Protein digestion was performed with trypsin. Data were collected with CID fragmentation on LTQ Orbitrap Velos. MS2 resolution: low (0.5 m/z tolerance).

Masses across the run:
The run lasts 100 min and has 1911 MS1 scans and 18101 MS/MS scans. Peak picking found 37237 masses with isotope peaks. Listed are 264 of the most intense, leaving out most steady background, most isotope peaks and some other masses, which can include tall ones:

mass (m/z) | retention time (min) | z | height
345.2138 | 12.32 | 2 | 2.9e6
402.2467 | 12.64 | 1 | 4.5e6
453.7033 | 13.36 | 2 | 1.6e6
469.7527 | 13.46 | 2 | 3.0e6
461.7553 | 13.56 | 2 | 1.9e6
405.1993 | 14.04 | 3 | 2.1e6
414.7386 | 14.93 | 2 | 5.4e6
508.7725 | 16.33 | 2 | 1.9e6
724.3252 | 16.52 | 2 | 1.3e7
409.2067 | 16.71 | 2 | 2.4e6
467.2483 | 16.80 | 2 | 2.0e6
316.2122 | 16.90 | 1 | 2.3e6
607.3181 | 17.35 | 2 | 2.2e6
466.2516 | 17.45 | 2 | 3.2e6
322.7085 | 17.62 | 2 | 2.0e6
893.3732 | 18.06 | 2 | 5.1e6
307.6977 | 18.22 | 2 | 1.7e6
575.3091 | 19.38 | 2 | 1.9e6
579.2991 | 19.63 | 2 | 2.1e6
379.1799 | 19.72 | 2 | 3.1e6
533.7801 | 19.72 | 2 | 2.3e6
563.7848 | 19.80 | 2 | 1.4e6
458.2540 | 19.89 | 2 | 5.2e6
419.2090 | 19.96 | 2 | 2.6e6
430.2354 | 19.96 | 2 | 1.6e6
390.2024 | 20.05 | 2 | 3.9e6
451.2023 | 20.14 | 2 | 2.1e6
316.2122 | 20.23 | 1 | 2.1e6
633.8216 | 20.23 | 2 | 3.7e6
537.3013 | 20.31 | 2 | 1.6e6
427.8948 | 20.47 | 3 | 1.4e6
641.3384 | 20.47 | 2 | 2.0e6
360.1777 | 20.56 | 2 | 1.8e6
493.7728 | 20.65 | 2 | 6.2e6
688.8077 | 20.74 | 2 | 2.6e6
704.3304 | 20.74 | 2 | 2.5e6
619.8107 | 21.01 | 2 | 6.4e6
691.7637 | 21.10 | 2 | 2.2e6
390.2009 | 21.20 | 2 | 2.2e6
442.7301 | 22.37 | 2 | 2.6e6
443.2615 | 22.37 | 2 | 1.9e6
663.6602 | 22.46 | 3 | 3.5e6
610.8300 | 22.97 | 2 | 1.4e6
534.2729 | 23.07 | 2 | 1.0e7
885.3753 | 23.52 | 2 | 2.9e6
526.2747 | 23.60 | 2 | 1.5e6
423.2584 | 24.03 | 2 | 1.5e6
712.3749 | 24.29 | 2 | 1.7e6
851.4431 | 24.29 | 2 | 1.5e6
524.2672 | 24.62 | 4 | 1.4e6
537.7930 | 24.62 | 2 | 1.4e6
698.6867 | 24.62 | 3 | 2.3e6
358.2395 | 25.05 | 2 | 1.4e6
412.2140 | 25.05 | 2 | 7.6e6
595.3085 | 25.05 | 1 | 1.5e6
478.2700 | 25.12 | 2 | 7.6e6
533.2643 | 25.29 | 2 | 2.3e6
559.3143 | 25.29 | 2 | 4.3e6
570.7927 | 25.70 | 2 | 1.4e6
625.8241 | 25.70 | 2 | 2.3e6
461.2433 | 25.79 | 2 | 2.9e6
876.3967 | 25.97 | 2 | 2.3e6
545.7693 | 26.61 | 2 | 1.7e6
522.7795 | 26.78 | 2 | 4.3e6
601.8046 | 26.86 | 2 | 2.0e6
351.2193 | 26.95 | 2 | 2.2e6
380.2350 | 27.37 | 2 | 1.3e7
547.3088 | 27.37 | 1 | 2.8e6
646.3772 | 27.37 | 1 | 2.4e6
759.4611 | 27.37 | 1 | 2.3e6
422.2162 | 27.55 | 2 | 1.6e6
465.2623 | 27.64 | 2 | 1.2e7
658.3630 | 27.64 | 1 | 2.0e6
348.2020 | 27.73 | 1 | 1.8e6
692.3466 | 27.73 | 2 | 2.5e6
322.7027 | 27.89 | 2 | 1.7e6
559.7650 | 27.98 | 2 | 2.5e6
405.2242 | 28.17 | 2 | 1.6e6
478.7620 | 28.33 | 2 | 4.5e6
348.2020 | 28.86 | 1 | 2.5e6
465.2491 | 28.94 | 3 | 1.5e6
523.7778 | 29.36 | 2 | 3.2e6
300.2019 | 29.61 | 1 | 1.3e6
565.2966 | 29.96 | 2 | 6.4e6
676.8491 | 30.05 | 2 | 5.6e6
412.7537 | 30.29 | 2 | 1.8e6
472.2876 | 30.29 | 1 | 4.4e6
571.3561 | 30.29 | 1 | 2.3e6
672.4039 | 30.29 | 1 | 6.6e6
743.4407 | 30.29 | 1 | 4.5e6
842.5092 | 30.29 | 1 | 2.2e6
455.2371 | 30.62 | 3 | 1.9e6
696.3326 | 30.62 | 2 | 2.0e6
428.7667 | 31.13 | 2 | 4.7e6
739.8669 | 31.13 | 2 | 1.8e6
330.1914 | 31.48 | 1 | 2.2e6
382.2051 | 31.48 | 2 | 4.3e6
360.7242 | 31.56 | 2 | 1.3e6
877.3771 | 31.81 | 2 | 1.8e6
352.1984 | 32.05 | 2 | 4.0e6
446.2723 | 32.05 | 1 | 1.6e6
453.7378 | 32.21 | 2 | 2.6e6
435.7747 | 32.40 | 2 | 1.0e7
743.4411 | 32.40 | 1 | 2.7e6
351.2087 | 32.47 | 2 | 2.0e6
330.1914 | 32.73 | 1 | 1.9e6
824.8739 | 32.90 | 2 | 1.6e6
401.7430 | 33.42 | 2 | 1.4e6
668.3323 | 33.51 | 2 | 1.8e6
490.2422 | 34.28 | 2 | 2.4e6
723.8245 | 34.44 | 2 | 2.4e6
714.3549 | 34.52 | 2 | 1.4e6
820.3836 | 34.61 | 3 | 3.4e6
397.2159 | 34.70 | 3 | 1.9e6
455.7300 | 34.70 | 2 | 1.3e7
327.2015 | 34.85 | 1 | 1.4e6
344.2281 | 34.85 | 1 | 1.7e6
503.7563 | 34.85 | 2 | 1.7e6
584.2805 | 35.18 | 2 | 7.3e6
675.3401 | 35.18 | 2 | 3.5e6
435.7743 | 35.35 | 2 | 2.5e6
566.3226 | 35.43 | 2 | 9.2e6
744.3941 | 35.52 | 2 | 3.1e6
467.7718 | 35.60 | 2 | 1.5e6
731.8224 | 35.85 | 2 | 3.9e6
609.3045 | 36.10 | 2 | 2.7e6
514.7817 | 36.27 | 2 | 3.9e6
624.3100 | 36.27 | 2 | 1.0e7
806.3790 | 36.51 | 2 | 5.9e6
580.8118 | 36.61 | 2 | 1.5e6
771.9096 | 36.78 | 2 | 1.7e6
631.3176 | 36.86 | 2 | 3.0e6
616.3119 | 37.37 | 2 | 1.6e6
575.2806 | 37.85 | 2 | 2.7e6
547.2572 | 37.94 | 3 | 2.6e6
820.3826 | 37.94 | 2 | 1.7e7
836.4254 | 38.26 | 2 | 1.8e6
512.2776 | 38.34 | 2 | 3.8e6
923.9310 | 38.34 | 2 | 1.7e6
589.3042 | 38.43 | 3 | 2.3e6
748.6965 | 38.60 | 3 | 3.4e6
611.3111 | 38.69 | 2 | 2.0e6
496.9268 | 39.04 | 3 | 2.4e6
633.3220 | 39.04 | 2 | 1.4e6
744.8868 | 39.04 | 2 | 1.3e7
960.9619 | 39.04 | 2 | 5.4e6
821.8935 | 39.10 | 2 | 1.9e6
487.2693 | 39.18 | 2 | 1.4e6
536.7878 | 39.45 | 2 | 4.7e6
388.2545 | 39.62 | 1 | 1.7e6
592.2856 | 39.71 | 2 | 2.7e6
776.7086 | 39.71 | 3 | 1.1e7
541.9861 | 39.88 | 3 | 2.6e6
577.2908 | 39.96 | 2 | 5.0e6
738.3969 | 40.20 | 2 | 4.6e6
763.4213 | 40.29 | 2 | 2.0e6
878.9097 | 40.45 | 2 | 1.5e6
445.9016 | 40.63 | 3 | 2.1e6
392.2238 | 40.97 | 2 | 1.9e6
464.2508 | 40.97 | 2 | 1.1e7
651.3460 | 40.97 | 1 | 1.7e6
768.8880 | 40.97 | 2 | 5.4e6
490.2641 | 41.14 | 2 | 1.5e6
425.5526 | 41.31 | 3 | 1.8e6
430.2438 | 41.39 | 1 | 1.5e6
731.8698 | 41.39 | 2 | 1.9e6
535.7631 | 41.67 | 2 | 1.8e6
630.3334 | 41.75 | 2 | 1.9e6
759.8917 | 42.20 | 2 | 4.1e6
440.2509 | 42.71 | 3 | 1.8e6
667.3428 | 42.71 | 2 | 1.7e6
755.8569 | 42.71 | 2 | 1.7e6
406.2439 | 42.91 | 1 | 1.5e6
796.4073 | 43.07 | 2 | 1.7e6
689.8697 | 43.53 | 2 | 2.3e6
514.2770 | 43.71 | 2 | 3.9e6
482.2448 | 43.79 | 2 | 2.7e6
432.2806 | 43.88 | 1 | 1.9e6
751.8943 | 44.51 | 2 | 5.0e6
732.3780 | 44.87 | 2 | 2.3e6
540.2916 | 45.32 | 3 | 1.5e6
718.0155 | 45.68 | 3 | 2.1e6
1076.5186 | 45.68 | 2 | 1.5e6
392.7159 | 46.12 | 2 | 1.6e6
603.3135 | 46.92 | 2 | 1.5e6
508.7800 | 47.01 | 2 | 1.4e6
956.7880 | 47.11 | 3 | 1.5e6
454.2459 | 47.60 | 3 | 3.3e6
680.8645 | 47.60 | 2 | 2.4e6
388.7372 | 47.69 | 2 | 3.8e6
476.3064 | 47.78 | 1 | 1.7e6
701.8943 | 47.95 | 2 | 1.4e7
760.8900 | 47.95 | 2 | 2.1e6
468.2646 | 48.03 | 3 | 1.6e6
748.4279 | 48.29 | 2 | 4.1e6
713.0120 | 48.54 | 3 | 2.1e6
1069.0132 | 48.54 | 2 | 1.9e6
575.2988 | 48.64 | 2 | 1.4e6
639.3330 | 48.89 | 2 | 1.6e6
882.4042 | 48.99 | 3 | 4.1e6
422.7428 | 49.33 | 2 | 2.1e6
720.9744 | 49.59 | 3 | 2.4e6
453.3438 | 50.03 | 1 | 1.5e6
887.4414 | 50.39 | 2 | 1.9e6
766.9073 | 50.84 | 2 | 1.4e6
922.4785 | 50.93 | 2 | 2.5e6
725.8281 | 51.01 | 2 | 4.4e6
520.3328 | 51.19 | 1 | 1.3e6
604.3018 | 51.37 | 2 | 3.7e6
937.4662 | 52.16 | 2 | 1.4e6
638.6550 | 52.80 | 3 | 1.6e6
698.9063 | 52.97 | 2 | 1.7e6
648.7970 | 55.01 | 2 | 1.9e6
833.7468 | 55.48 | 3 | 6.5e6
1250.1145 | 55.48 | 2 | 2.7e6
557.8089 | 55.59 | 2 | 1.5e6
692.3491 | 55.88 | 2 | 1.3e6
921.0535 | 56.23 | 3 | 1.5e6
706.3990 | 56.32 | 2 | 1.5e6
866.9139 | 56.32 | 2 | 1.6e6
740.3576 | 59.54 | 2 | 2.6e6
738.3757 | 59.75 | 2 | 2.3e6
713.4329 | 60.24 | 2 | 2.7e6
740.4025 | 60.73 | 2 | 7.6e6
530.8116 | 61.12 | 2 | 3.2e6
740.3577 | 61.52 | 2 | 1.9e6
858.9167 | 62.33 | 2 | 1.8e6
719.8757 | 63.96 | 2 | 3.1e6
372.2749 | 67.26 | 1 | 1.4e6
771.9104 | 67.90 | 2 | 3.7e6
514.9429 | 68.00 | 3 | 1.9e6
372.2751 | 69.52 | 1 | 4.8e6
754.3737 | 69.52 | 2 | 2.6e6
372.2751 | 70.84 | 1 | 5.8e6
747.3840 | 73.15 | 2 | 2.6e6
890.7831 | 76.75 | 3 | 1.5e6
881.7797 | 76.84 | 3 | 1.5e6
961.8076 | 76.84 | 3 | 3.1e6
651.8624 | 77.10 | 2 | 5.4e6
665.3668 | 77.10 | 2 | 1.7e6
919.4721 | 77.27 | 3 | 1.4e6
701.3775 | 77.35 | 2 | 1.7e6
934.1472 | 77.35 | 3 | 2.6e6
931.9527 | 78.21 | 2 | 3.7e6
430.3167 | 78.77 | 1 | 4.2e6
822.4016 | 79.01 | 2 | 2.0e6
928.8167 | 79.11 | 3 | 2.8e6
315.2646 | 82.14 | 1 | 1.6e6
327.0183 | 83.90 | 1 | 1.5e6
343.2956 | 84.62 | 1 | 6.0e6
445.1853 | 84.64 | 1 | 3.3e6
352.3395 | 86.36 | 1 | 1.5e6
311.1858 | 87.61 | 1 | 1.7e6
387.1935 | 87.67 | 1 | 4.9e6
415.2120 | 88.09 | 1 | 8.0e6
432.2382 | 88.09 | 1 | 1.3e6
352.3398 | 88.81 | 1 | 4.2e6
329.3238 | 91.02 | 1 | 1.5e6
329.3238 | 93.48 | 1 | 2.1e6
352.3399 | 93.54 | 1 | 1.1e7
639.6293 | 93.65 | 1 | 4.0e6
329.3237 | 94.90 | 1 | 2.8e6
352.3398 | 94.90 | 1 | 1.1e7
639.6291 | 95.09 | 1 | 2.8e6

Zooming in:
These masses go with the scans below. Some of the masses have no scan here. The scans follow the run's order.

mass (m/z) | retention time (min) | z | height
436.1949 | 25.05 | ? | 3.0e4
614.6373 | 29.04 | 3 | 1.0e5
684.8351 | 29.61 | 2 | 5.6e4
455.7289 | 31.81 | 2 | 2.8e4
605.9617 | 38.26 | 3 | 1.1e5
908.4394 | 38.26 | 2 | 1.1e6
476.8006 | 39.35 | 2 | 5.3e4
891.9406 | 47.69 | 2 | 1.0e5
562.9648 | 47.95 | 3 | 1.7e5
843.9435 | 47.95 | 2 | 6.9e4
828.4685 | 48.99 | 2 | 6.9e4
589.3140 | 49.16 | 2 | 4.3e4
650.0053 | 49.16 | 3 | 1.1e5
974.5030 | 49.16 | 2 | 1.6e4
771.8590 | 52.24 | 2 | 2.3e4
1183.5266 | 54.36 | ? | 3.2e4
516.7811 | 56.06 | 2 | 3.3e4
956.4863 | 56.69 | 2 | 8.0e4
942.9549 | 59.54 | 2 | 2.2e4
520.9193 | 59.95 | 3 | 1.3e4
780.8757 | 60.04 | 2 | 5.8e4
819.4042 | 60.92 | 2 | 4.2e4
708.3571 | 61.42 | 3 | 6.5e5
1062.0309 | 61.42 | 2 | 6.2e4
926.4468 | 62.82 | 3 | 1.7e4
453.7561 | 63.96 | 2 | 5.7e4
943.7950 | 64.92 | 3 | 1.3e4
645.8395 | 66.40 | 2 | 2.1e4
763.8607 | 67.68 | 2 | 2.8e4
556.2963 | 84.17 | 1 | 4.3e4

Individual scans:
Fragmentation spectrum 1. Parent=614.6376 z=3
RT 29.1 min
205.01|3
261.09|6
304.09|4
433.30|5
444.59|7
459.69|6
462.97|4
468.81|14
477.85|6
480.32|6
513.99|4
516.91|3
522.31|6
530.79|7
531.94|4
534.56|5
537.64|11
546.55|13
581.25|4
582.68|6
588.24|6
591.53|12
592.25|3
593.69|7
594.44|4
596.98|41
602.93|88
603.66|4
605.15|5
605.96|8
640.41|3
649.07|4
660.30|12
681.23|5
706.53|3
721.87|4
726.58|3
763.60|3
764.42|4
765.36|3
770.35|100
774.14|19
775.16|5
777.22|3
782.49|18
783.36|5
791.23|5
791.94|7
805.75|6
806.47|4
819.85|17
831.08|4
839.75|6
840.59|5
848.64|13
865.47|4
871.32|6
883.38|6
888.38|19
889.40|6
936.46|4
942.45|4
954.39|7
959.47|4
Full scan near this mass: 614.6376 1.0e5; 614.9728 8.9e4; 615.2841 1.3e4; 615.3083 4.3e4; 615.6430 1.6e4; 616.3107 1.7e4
Fragment assignments: y_8 = 888.38; y_7 = 774.14; b_7 or b_15-H2O²⁺ = 782.49; b_9-H2O²⁺ = 468.81; y_5 = 546.55; b_16²⁺ = 848.64; y_6 = 660.30; b_11²⁺ = 591.53; b_9 = 954.39; y_10²⁺ = 530.79; b_8 = 883.38; y_8 isotope = 889.40; y_2 = 261.09; y_9²⁺ = 480.32; b_6 = 681.23; y_7 isotope = 775.16; y_9 = 959.47
Peptide candidates:
1. TIHTDITTANNNDGLNK - confident, 99%

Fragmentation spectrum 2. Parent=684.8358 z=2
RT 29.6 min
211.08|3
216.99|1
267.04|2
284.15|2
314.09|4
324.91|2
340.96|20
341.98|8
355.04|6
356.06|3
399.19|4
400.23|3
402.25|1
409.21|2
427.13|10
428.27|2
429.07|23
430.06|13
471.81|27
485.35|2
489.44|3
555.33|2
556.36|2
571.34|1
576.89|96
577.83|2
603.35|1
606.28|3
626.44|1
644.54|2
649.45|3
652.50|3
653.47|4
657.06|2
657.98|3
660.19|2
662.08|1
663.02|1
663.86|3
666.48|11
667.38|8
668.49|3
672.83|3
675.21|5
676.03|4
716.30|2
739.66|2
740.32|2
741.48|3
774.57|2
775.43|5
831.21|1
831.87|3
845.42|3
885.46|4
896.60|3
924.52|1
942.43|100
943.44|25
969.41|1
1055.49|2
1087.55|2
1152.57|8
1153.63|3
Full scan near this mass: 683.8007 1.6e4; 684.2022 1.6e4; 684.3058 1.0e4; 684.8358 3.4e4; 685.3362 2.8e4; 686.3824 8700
Fragment assignments: y_9 = 942.43; y_11²⁺ = 576.89; y_9²⁺ = 471.81; y_9 isotope = 943.44; b_4 = 427.13; y_11 = 1152.57; a_4 = 399.19; b_3 = 314.09; y_4 = 400.23; y_11 isotope = 1153.63; y_8 = 845.42; b_4-H2O = 409.21; y_7 = 716.30; b_4 isotope = 428.27; b_7 = 740.32; b_9 = 969.41
Peptide candidates:
1. SEPIPESNDGPVK - fairly confident, 95%

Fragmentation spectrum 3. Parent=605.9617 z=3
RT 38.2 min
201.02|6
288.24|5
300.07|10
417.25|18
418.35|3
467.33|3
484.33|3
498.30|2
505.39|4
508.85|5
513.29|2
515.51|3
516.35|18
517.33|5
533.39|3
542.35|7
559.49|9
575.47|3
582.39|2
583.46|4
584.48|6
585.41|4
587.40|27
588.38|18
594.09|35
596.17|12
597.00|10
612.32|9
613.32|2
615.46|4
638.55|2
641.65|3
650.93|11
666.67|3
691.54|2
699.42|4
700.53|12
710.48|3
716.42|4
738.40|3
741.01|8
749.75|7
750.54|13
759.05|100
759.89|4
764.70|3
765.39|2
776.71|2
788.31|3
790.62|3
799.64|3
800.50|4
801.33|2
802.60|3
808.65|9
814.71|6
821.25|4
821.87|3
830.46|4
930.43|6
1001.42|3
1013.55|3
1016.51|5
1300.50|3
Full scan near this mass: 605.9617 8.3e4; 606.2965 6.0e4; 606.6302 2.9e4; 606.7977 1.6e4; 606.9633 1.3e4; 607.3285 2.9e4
Fragment assignments: y_15²⁺ = 759.05; y_11-H2O²⁺ = 594.09; y_5 = 587.40; y_3 = 417.25; y_4 = 516.35; b_15²⁺ = 700.53; b_14²⁺ = 650.93; b_3 = 300.07; y_10²⁺ = 559.49; y_16²⁺ = 808.65; b_7 = 612.32; b_2 = 201.02; y_4 isotope = 517.33; y_2 = 288.24; y_9²⁺ = 508.85; y_9 = 1016.51; b_13²⁺ = 615.46; y_6 = 716.42; y_7 = 830.46; b_9 = 800.50; y_3 isotope = 418.35; y_14²⁺ = 710.48; b_5 = 484.33; b_14 = 1300.50; b_7 isotope = 613.32; b_9 isotope = 801.33; a_6 = 513.29; y_4-H2O = 498.30; y_12²⁺ = 638.55
Peptide candidates:
1. AEVPSGASTGENEAVELR - confident, 99%

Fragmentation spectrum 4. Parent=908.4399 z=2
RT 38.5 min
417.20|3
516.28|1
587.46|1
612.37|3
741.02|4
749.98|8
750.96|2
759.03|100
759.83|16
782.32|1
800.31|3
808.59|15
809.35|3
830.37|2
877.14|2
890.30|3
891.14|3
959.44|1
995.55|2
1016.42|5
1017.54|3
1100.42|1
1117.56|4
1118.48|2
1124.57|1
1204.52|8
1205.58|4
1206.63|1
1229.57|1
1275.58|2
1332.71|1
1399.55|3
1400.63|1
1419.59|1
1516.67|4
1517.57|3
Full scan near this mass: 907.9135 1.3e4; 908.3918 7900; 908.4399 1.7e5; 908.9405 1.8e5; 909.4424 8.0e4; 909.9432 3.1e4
Same neutral mass as scan 3, at another charge and at about the same time. Recurring here: scan 3's b_7, b_9, y_3, y_4, y_7, y_9, y_15²⁺ and y_16²⁺.
Fragment assignments: y_15²⁺ = 759.03; y_16²⁺ = 808.59; y_15-H2O²⁺ = 749.98; y_11 = 1204.52; y_9 = 1016.42; y_11 isotope = 1205.58; y_10 = 1117.56; y_15 = 1516.67; y_9 isotope = 1017.54; b_9 = 800.31; y_3 = 417.20; b_7 = 612.37; y_15 isotope = 1517.57; b_15 = 1399.55; y_10 isotope = 1118.48; y_7 = 830.37; y_12 = 1275.58; b_15 isotope = 1400.63; y_4 = 516.28; b_13 = 1229.57; y_8 = 959.44; b_9-H2O = 782.32
Peptide candidates:
1. AEVPSGASTGENEAVELR - confident, 99%

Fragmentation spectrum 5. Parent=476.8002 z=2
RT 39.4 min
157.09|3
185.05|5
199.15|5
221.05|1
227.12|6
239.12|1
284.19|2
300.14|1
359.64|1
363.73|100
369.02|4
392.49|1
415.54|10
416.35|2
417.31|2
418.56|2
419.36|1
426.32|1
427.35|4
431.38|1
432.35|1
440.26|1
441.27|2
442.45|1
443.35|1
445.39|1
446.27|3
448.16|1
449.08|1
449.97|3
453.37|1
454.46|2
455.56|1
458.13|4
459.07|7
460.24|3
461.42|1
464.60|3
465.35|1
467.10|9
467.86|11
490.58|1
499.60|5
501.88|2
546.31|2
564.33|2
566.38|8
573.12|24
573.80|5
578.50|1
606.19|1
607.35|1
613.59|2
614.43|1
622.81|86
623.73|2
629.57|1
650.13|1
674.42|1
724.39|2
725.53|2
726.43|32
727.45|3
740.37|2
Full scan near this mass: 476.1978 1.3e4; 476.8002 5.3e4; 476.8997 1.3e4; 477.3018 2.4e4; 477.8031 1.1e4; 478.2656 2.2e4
Fragment assignments: none made
Peptide candidates: none found

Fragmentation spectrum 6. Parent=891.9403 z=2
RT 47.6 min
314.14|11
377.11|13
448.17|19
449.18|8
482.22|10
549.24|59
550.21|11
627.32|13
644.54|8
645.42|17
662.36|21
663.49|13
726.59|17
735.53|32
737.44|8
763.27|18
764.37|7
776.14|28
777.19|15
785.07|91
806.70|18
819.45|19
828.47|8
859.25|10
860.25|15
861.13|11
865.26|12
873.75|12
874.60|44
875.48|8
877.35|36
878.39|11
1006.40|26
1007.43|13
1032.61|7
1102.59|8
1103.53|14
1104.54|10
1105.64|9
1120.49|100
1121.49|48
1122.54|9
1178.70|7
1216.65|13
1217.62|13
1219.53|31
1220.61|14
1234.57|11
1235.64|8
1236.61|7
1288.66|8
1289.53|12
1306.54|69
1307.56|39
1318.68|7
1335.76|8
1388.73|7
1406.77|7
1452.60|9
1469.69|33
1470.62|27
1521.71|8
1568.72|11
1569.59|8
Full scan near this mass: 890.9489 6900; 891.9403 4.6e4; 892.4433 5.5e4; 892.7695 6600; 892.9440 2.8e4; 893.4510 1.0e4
Fragment assignments: y_10 = 1120.49; y_14²⁺ = 785.07; y_12 = 1306.54; y_5 = 549.24; y_12 isotope = 1307.56; y_8 = 877.35; y_13 = 1469.69; y_13²⁺ = 735.53; y_11 = 1219.53; y_13 isotope = 1470.62; y_9 = 1006.40; y_6 = 662.36; y_4 = 448.17; y_7 = 763.27; y_11 isotope = 1220.61; b_10-H2O = 1103.53; y_9 isotope = 1007.43; b_11-NH3 = 1217.62; y_3 = 377.11; b_11-H2O = 1216.65; y_12-NH3 = 1289.53; b_11 = 1234.57; y_8 isotope = 878.39; b_3 = 314.14; y_14 = 1568.72; y_5 isotope = 550.21; b_10-H2O isotope = 1104.54; y_13-NH3 = 1452.60; b_11 isotope = 1235.64; y_14 isotope = 1569.59; y_12-H2O = 1288.66; b_14 = 1521.71; b_12 = 1335.76; b_12-NH3 = 1318.68; b_13-H2O = 1388.73; b_13 = 1406.77; y_7 isotope = 764.37
Peptide candidates:
1. TIVYSVNENTLTADDK - confident, 99%

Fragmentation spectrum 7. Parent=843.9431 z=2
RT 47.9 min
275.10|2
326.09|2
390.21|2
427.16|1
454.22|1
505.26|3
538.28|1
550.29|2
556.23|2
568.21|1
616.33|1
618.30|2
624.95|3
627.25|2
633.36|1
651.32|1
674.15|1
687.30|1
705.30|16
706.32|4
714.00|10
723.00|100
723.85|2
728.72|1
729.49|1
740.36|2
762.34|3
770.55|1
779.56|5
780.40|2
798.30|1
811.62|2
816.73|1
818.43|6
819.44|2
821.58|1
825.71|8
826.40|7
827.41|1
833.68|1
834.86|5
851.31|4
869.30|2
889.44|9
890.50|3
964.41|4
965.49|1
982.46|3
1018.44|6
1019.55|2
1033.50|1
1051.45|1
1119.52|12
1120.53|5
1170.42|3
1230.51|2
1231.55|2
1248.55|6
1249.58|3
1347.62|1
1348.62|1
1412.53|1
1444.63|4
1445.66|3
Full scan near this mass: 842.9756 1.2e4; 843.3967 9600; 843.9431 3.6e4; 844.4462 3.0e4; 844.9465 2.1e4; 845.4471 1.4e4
Fragment assignments: y_13²⁺ = 723.00; y_6 = 705.30; y_10 = 1119.52; y_13-H2O²⁺ = 714.00; y_8 = 889.44; y_11 = 1248.55; y_7 = 818.43; y_9 = 1018.44; precursor-H2O²⁺ = 834.86; y_14²⁺ = 779.56; y_10 isotope = 1120.53; y_13 = 1444.63; y_6 isotope = 706.32; b_9-H2O = 964.41; b_8-H2O = 851.31; y_11²⁺ = 624.95; y_11 isotope = 1249.58; y_4 = 505.26; b_9 = 982.46; y_13 isotope = 1445.66; y_8 isotope = 890.50; y_2 = 275.10; y_3 = 390.21; y_7 isotope = 819.44; y_5 = 618.30; y_9 isotope = 1019.55; b_9-H2O isotope = 965.49; b_7 = 798.30
Peptide candidates:
1. ELPVETEAISIDDKK - confident, 99%

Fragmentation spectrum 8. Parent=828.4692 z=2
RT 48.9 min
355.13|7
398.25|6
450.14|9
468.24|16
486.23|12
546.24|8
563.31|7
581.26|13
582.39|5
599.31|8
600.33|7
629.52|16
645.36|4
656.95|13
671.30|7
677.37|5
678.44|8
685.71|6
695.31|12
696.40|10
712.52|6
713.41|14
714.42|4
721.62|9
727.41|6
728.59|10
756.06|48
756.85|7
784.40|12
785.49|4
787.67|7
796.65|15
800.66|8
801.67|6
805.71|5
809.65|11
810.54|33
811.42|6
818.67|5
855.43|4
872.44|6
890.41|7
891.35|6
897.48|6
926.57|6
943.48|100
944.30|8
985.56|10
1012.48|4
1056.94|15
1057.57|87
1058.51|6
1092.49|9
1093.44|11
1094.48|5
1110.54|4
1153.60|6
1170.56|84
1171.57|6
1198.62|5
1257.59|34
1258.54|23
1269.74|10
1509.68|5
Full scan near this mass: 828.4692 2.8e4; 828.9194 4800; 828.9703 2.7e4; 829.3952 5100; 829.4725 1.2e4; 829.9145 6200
Fragment assignments: y_9 = 943.48; y_10 = 1057.57; y_11 = 1170.56; b_8 = 810.54; b_5-H2O = 468.24; b_7 = 713.41; b_6-H2O = 581.26; b_7-H2O = 695.31; b_5 = 486.23; y_12 = 1269.74; y_14²⁺ = 721.62; y_5 = 546.24; y_9 isotope = 944.30; b_6 = 599.31; y_10 isotope = 1058.51; y_9-NH3 = 926.57; y_11 isotope = 1171.57; b_8 isotope = 811.42; b_6-H2O isotope = 582.39; b_15 = 1509.68; b_11 = 1110.54; y_6 = 645.36
Peptide candidates:
1. ITATVINPNSVAQSIK - confident, 99%

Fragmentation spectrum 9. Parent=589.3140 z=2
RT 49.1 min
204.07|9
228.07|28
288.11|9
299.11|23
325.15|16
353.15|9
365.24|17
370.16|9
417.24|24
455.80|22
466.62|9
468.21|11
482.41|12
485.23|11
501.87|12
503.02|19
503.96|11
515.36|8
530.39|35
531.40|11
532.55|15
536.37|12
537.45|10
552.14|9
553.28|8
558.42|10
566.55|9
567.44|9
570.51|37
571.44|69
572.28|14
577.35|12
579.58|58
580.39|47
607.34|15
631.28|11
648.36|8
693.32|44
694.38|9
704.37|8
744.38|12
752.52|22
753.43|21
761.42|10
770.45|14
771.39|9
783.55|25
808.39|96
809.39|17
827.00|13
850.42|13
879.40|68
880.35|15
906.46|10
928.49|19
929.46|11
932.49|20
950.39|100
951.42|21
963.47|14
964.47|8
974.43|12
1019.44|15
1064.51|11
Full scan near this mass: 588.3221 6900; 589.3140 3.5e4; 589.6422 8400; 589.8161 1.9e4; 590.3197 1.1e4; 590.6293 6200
Fragment assignments: y_9 = 950.39; y_7 = 808.39; y_8 = 879.40; y_6 = 693.32; y_5 = 530.39; b_2 = 228.07; y_4 = 417.24; b_3 = 299.11; y_9 isotope = 951.42; y_7 isotope = 809.39; y_8 isotope = 880.35; b_9 = 974.43; y_10 = 1064.51; b_5 = 485.23; y_5 isotope = 531.40; b_7 = 761.42; y_6 isotope = 694.38; b_4-NH3 = 353.15; b_4 = 370.16; y_2 = 204.07; b_6 = 648.36
Peptide candidates:
1. LNAADYINVGK - confident, 99%

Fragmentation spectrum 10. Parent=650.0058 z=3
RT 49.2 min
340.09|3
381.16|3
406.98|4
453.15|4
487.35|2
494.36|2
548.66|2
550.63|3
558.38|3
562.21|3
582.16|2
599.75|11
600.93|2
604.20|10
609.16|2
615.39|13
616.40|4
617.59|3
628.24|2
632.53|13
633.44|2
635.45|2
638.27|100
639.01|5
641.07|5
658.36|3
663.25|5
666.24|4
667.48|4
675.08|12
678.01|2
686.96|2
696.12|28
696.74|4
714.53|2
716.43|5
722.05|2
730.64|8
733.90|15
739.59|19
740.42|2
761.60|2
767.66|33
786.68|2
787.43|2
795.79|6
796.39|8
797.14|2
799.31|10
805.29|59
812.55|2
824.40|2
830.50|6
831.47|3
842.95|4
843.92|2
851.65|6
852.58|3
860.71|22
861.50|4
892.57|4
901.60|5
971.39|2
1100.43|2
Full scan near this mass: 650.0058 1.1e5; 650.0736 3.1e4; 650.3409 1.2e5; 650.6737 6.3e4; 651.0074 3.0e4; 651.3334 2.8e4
Fragment assignments: b_12²⁺ = 696.12; y_15²⁺ = 860.71; y_13²⁺ = 739.59; y_6 = 615.39; y_12²⁺ = 675.08; y_8 = 830.50; y_7 = 716.43; y_6 isotope = 616.40; y_5 = 558.38; y_8 isotope = 831.47; y_4 = 487.35
Peptide candidates:
1. EVELENKFENTGAQLVK - confident, 99%

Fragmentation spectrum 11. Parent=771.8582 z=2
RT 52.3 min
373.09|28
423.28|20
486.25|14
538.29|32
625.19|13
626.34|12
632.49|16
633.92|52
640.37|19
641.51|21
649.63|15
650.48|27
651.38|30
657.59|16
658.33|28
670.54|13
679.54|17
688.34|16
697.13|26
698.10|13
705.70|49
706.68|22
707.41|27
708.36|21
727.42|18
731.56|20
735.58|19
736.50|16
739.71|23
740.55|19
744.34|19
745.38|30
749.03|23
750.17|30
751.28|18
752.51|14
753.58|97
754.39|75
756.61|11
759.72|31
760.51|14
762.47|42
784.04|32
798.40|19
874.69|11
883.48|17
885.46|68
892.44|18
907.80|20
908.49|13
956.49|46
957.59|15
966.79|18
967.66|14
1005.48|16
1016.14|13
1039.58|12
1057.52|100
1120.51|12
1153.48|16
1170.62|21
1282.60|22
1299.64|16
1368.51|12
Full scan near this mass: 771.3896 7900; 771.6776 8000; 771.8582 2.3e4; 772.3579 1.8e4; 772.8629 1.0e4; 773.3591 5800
Fragment assignments: y_9 = 1057.52; y_7 = 885.46; y_8 = 956.49; precursor-H2O²⁺ = 762.47; y_4 = 538.29; b_7 = 745.38; y_5 = 651.38; b_6 = 658.33; b_3 = 373.09; y_11²⁺ = 650.48; y_11-NH3 = 1282.60; y_10 = 1170.62; y_3 = 423.28; b_6-H2O = 640.37; y_6 = 798.40; b_8 = 892.44; b_7-H2O = 727.42; y_11 = 1299.64; b_9 = 1005.48; y_8 isotope = 957.59; b_4 = 486.25; b_10 = 1120.51; b_12 = 1368.51
Peptide candidates:
1. DQEITASM(+15.99)IDTFR - confident, 99%

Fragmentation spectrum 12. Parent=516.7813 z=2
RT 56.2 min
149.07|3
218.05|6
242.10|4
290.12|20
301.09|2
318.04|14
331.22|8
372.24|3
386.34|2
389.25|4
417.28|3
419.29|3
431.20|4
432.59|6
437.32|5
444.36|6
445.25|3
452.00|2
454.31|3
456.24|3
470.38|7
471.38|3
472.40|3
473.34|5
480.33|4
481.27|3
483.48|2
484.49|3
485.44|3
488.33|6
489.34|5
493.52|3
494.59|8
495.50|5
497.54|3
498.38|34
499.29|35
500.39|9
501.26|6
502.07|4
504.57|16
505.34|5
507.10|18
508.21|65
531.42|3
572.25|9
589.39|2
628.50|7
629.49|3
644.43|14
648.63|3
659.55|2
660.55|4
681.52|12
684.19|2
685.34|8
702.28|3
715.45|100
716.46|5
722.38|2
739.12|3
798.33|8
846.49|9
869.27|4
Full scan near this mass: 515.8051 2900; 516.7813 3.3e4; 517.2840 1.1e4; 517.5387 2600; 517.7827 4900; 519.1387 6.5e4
Fragment assignments: y_7 = 715.45; precursor-H2O²⁺ = 508.21; y_5-NH3 = 498.38; a_2 = 290.12; b_2 = 318.04; y_6 = 644.43; b_5-NH3 = 572.25; y_8 = 846.49; y_3 = 331.22; y_4 = 444.36; y_7 isotope = 716.46; b_3 = 389.25; b_6 = 702.28; b_5 = 589.39
Peptide candidates:
1. WMAEALLAK - confident, 99%

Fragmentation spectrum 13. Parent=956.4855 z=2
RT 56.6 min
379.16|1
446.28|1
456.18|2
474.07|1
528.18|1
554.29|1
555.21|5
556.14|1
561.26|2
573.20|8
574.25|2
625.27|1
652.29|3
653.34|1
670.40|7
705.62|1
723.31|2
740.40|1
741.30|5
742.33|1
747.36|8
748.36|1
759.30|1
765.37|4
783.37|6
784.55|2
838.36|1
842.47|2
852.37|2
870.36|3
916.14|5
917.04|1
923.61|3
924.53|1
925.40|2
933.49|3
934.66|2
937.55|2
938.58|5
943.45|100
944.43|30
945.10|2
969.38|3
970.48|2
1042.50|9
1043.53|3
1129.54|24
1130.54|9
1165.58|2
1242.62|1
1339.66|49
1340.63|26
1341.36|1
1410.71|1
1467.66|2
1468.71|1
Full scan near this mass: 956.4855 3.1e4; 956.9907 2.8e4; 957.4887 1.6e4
Fragment assignments: y_9 = 943.45; y_13 = 1339.66; y_9 isotope = 944.43; y_13 isotope = 1340.63; y_11 = 1129.54; y_11 isotope = 1130.54; y_10 = 1042.50; b_6 = 573.20; y_7 = 747.36; b_8 = 783.37; b_6-H2O = 555.21; b_8-H2O = 765.37; y_10 isotope = 1043.53; b_10 = 969.38; b_9 = 870.36; b_7-H2O = 652.29; b_8 isotope = 784.55; y_5 = 561.26; b_12 = 1165.58; b_10 isotope = 970.48; b_6 isotope = 574.25; b_6-H2O isotope = 556.14; y_7 isotope = 748.36; b_7-H2O isotope = 653.34
Peptide candidates:
1. VEDTGAPISVPVGEDTLGR - confident, 99%

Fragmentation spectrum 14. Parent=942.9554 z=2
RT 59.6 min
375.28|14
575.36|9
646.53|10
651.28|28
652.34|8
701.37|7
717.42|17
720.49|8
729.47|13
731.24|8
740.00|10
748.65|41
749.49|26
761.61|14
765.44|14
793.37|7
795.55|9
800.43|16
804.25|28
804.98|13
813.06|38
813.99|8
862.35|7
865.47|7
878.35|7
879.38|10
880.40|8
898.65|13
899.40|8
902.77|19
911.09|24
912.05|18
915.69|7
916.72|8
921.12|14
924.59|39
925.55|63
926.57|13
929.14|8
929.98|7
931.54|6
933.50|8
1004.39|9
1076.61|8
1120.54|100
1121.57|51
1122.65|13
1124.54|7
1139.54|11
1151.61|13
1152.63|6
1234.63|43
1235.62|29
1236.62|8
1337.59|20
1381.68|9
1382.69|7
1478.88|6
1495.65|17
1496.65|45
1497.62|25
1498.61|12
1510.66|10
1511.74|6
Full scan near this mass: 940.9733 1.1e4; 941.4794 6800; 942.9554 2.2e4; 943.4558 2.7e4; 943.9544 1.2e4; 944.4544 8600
Fragment assignments: y_10 = 1120.54; y_10 isotope = 1121.57; y_11 = 1234.63; y_13²⁺ = 748.65; y_8 = 924.59; y_14²⁺ = 813.06; y_11 isotope = 1235.62; b_5 = 651.28; y_13 = 1495.65; y_7 = 761.61; b_6 = 765.44; y_3 = 375.28; y_6 = 646.53; b_13 = 1510.66; y_5 = 575.36; y_12 = 1381.68; b_5 isotope = 652.34; a_8 = 933.50; b_9 = 1124.54; b_7 = 862.35; y_12 isotope = 1382.69; y_13-NH3 = 1478.88; b_13 isotope = 1511.74
Peptide candidates:
1. M(+15.99)LENFNPVYDATVVEK - confident, 99%

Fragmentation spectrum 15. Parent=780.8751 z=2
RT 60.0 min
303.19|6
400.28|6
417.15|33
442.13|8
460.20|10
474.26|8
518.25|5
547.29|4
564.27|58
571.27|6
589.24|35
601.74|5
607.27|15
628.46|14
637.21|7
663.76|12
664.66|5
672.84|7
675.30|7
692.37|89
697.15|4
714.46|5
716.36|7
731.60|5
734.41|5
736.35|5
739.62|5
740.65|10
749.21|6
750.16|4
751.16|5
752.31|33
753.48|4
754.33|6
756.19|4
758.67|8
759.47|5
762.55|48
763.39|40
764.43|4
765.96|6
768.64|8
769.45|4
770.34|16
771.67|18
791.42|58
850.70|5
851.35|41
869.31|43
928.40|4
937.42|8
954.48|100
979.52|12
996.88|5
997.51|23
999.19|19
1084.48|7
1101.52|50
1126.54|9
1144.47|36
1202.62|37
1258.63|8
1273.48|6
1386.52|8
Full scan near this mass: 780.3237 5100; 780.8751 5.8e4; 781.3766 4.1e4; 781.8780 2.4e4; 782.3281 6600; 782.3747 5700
Fragment assignments: y_7 = 954.48; y_5 = 692.37; y_4 = 564.27; y_6 = 791.42; y_8 = 1101.52; b_8 = 869.31; b_8-H2O = 851.35; y_9 = 1202.62; b_10 = 1144.47; b_6-H2O = 589.24; y_3 = 417.15; b_7-H2O = 752.31; b_9 = 997.51; precursor-H2O²⁺ = 771.67; b_7 = 770.34; b_6 = 607.27; y_10-H2O²⁺ = 628.46; b_9-H2O = 979.52; y_11-H2O²⁺ = 663.76; b_5 = 460.20; b_10-H2O = 1126.54; y_7-NH3 = 937.42; b_12 = 1386.52; b_11 = 1258.63; b_5-H2O = 442.13; y_5-NH3 = 675.30; y_8-NH3 = 1084.48; y_11²⁺ = 672.84; y_3-NH3 = 400.28; y_2 = 303.19; y_9²⁺ = 601.74; y_4-NH3 = 547.29; b_7-H2O isotope = 753.48
Peptide candidates:
1. DTAATFYVQFNQR - confident, 99%

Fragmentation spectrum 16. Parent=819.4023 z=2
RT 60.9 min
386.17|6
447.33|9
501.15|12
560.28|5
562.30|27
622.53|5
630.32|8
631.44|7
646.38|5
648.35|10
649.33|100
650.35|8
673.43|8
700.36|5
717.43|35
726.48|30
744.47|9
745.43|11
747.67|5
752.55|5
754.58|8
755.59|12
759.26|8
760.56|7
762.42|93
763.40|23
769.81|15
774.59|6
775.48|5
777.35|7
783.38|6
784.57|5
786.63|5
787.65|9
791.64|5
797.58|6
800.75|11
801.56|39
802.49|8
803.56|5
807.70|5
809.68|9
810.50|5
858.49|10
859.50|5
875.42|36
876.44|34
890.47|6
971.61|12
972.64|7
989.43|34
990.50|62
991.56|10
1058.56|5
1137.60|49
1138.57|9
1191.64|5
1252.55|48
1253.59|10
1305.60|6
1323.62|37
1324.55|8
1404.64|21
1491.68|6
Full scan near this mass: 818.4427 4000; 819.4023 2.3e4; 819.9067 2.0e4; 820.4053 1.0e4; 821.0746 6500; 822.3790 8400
Fragment assignments: y_6 = 649.33; y_7 = 762.42; y_9 = 990.50; y_10 = 1137.60; y_11 = 1252.55; y_12 = 1323.62; y_8 = 875.42; b_9 = 989.43; y_13²⁺ = 726.48; y_5 = 562.30; b_13 = 1404.64; y_14²⁺ = 769.81; b_9-H2O = 971.61; b_5 = 501.15; y_7-NH3 or b_7-H2O = 745.43; y_11 isotope = 1253.59; y_8-NH3 or b_8-H2O = 858.49; b_6 = 648.35; y_9 isotope = 991.56; y_10 isotope = 1138.57; y_4 = 447.33; y_7-H2O = 744.47; y_6 isotope = 650.35; y_12 isotope = 1324.55; b_6-H2O = 630.32; b_9-H2O isotope = 972.64; b_4 = 386.17; b_14 = 1491.68; b_10-H2O = 1058.56; b_11 = 1191.64; y_10-H2O²⁺ = 560.28
Peptide candidates:
1. VSQADFDILSDNVSK - confident, 99%

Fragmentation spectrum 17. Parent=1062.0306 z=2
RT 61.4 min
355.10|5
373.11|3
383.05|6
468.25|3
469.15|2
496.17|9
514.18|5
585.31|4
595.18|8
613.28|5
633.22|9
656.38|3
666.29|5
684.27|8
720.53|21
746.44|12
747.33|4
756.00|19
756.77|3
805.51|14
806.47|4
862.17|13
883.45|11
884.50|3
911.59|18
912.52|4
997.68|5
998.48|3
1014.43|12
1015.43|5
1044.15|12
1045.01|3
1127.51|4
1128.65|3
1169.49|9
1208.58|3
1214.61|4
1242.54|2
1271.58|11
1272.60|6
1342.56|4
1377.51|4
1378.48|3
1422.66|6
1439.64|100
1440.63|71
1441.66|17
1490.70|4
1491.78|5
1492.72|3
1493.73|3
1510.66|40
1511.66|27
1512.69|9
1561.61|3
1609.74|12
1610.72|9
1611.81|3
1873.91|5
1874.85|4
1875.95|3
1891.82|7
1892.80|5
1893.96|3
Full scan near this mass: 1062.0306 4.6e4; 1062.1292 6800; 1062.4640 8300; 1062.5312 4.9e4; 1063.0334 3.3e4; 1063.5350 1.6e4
Fragment assignments: y_14 = 1439.64; y_14 isotope = 1440.63; y_15 = 1510.66; y_15 isotope = 1511.66; y_14²⁺ = 720.53; y_15²⁺ = 756.00; y_18²⁺ = 911.59; y_16²⁺ = 805.51; y_17²⁺ = 862.17; y_16 = 1609.74; y_9 = 1014.43; y_7 = 746.44; y_8 = 883.45; y_12 = 1271.58; y_6 = 633.22; y_16 isotope = 1610.72; b_5-H2O = 496.17; b_6-H2O = 595.18; b_7 = 684.27; b_19 = 1891.82; y_14-NH3 = 1422.66; b_4-H2O = 383.05; y_12 isotope = 1272.60; b_5 = 514.18; y_9 isotope = 1015.43; y_20²⁺ = 997.68; b_7-H2O = 666.29; b_19 isotope = 1892.80; b_19-H2O = 1873.91; b_6 = 613.28; b_15 isotope = 1491.78; b_15 = 1490.70; b_14 = 1377.51; y_7 isotope = 747.33; a_6 = 585.31; y_13 = 1342.56; y_11 = 1214.61; y_10 = 1127.51; y_8 isotope = 884.50; b_14 isotope = 1378.48; b_16 = 1561.61; a_7 = 656.38; a_4 = 373.11; y_10 isotope = 1128.65
Peptide candidates:
1. EGDVIVAPAGSIMHLANTDGR - confident, 99%

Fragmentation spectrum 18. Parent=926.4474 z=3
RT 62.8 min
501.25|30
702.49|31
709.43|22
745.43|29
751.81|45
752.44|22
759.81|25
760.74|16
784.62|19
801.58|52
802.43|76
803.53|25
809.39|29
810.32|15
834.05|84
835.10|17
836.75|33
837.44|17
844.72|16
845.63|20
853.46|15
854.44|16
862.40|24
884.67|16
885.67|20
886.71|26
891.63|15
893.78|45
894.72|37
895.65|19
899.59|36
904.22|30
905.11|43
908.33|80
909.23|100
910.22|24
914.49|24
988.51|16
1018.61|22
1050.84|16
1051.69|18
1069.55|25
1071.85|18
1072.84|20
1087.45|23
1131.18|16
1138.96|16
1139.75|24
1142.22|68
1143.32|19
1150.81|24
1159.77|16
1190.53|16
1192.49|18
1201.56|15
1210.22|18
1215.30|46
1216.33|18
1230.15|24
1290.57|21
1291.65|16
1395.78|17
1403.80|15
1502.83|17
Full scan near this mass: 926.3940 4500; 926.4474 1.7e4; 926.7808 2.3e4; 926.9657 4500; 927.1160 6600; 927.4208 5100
Fragment assignments: y_7 = 802.43; b_15²⁺ = 751.81; y_16²⁺ = 836.75; b_14²⁺ = 702.49; y_4 = 501.25; y_6 = 745.43; y_21²⁺ or y_10-H2O = 1087.45; y_9 = 1018.61; b_13 = 1290.57; b_15 = 1502.83; b_23²⁺ = 1138.96; b_13 isotope = 1291.65; b_14 = 1403.80
Peptide candidates:
1. NM(+15.99)ITGAAQMDGAILVVASTDGPM(+15.99)PQTR - tentative, 55%
2. NMITGAAQM(+15.99)DGAILVVASTDGPM(+15.99)PQTR - doubtful, 35%

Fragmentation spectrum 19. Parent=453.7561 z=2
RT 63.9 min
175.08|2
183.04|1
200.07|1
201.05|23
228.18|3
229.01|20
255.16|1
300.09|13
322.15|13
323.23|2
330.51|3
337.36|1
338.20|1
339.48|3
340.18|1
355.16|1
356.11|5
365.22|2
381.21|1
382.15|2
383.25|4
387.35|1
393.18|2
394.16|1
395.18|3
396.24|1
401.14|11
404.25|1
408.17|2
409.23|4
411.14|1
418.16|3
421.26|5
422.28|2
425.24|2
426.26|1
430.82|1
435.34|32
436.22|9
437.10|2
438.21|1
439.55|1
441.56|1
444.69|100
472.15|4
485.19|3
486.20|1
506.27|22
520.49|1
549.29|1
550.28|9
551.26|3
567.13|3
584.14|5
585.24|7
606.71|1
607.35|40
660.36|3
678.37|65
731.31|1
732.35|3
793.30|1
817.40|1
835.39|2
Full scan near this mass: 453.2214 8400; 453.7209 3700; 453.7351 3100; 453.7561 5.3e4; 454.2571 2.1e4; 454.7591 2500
Fragment assignments: precursor-H2O²⁺ = 444.69; y_6 = 678.37; y_5 = 607.35; y_3 = 435.34; a_2 = 201.05; y_4 = 506.27; b_2 = 229.01; b_3 = 300.09; y_2 = 322.15; b_4 = 401.14; y_3 isotope = 436.22; b_6 = 585.24; b_4-H2O = 383.25; b_5 = 472.15; y_6-H2O = 660.36; y_3-NH3 = 418.16; b_7 = 732.35; y_1 = 175.08
Peptide candidates:
1. DLATALFR - confident, 99%

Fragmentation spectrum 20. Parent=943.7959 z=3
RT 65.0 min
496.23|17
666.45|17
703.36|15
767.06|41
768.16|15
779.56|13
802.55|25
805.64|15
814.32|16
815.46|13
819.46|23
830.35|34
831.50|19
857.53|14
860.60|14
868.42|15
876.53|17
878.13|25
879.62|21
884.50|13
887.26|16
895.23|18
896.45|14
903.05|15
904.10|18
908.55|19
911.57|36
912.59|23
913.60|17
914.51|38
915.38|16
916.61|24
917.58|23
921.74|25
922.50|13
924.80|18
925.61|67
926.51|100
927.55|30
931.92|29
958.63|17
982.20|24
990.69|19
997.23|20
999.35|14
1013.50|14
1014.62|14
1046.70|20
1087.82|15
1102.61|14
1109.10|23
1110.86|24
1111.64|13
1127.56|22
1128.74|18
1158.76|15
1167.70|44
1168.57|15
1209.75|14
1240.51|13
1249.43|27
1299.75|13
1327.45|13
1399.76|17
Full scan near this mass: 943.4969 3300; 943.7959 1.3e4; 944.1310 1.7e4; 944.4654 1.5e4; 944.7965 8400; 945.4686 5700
Fragment assignments: b_23²⁺ = 1167.70; b_15²⁺ = 767.06; y_8 = 914.51; b_24²⁺ = 1249.43; b_16²⁺ = 802.55; b_8 = 819.46; y_10 = 1127.56; y_10 isotope = 1128.74; b_9 = 876.53; b_19²⁺ = 958.63; y_6 = 666.45; y_4 = 496.23; y_8 isotope = 915.38; b_23-H2O²⁺ = 1158.76; y_9 = 1013.50; b_25²⁺ = 1299.75
Peptide candidates:
1. AGLEGYEVGQQTELGAVNVM(+15.99)TGIYTGR - fairly confident, 90%

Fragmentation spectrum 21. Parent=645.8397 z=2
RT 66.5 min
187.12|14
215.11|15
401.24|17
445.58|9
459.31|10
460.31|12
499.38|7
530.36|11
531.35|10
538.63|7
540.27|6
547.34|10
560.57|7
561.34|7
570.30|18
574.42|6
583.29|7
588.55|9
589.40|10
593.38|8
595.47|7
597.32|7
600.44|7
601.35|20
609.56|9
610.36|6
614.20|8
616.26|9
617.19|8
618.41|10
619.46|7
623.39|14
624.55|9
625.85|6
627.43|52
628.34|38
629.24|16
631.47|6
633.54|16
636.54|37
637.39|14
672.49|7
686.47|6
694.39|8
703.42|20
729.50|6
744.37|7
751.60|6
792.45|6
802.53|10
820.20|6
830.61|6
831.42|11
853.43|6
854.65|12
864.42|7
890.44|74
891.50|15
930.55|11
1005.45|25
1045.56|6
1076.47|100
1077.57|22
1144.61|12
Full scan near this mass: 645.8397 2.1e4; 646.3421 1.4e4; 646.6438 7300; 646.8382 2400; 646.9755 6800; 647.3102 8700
Fragment assignments: y_9 = 1076.47; y_7 = 890.44; precursor-H2O²⁺ = 636.54; y_8 = 1005.45; y_9 isotope = 1077.57; b_4 = 401.24; y_7 isotope = 891.50; b_2 = 215.11; a_2 = 187.12; b_10 = 1144.61; b_8 = 930.55; y_4 = 547.34; y_5 = 694.39; b_7 = 744.37; b_6 = 597.32; y_10²⁺ = 595.47; b_9 = 1045.56
Peptide candidates:
1. TLADPVFWDVK - confident, 99%

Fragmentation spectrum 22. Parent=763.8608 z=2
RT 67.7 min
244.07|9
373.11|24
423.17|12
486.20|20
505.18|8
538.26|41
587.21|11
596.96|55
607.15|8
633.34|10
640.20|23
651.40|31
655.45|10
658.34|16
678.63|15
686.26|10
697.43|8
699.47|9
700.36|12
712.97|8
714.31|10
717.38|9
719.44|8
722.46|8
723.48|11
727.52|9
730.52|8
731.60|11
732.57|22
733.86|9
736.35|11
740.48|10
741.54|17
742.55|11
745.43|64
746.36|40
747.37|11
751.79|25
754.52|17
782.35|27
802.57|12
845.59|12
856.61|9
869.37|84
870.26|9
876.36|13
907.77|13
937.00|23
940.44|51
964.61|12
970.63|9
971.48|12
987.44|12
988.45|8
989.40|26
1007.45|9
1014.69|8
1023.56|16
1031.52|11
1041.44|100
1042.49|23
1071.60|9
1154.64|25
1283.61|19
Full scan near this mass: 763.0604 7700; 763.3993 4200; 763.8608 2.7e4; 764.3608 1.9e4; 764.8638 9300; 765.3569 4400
Compared with scan 11, the neutral mass is about 15.99 Da lighter. Shared peaks include scan 11's b_3, b_4, b_6, b_7, y_3, y_4 and y_5. Shifted by that mass: that scan's b_8 to 876.36, b_9 to 989.40, y_6 to 782.35, y_7 to 869.37, y_8 to 940.44.
Fragment assignments: y_9 = 1041.44; y_7 = 869.37; b_7 = 745.43; y_8 = 940.44; y_4 = 538.26; y_5 = 651.40; y_6 = 782.35; b_9 = 989.40; y_10 = 1154.64; b_3 = 373.11; b_6-H2O = 640.20; y_9 isotope = 1042.49; b_4 = 486.20; y_11 = 1283.61; b_6 = 658.34; b_8 = 876.36; b_9-H2O = 971.48; y_3 = 423.17; b_5 = 587.21; y_5-H2O or y_11-H2O²⁺ = 633.34; y_7 isotope = 870.26; b_2 = 244.07
Peptide candidates:
1. DQEITASMIDTFR - confident, 99%

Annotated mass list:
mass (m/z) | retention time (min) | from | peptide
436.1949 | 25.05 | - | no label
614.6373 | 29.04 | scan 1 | TIHTDITTANNNDGLNK
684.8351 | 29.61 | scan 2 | SEPIPESNDGPVK
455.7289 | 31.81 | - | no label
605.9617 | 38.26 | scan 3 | AEVPSGASTGENEAVELR
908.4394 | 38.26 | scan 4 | AEVPSGASTGENEAVELR
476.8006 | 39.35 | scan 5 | no label
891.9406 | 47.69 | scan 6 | TIVYSVNENTLTADDK
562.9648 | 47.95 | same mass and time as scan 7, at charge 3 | ELPVETEAISIDDKK
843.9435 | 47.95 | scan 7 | ELPVETEAISIDDKK
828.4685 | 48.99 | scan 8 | ITATVINPNSVAQSIK
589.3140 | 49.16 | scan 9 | LNAADYINVGK
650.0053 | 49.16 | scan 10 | EVELENKFENTGAQLVK
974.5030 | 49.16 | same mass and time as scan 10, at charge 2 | EVELENKFENTGAQLVK
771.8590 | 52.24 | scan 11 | DQEITASM(+15.99)IDTFR
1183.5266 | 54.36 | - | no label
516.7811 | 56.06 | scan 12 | WMAEALLAK
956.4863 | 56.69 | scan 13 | VEDTGAPISVPVGEDTLGR
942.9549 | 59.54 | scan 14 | M(+15.99)LENFNPVYDATVVEK
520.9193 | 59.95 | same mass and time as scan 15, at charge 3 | DTAATFYVQFNQR
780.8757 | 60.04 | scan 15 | DTAATFYVQFNQR
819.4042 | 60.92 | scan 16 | VSQADFDILSDNVSK
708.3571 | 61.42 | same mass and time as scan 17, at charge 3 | EGDVIVAPAGSIMHLANTDGR
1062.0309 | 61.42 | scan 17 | EGDVIVAPAGSIMHLANTDGR
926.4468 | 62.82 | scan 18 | NM(+15.99)ITGAAQMDGAILVVASTDGPM(+15.99)PQTR (site uncertain)
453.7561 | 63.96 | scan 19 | DLATALFR
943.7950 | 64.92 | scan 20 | AGLEGYEVGQQTELGAVNVM(+15.99)TGIYTGR
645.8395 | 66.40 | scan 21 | TLADPVFWDVK
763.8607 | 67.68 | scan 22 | DQEITASMIDTFR
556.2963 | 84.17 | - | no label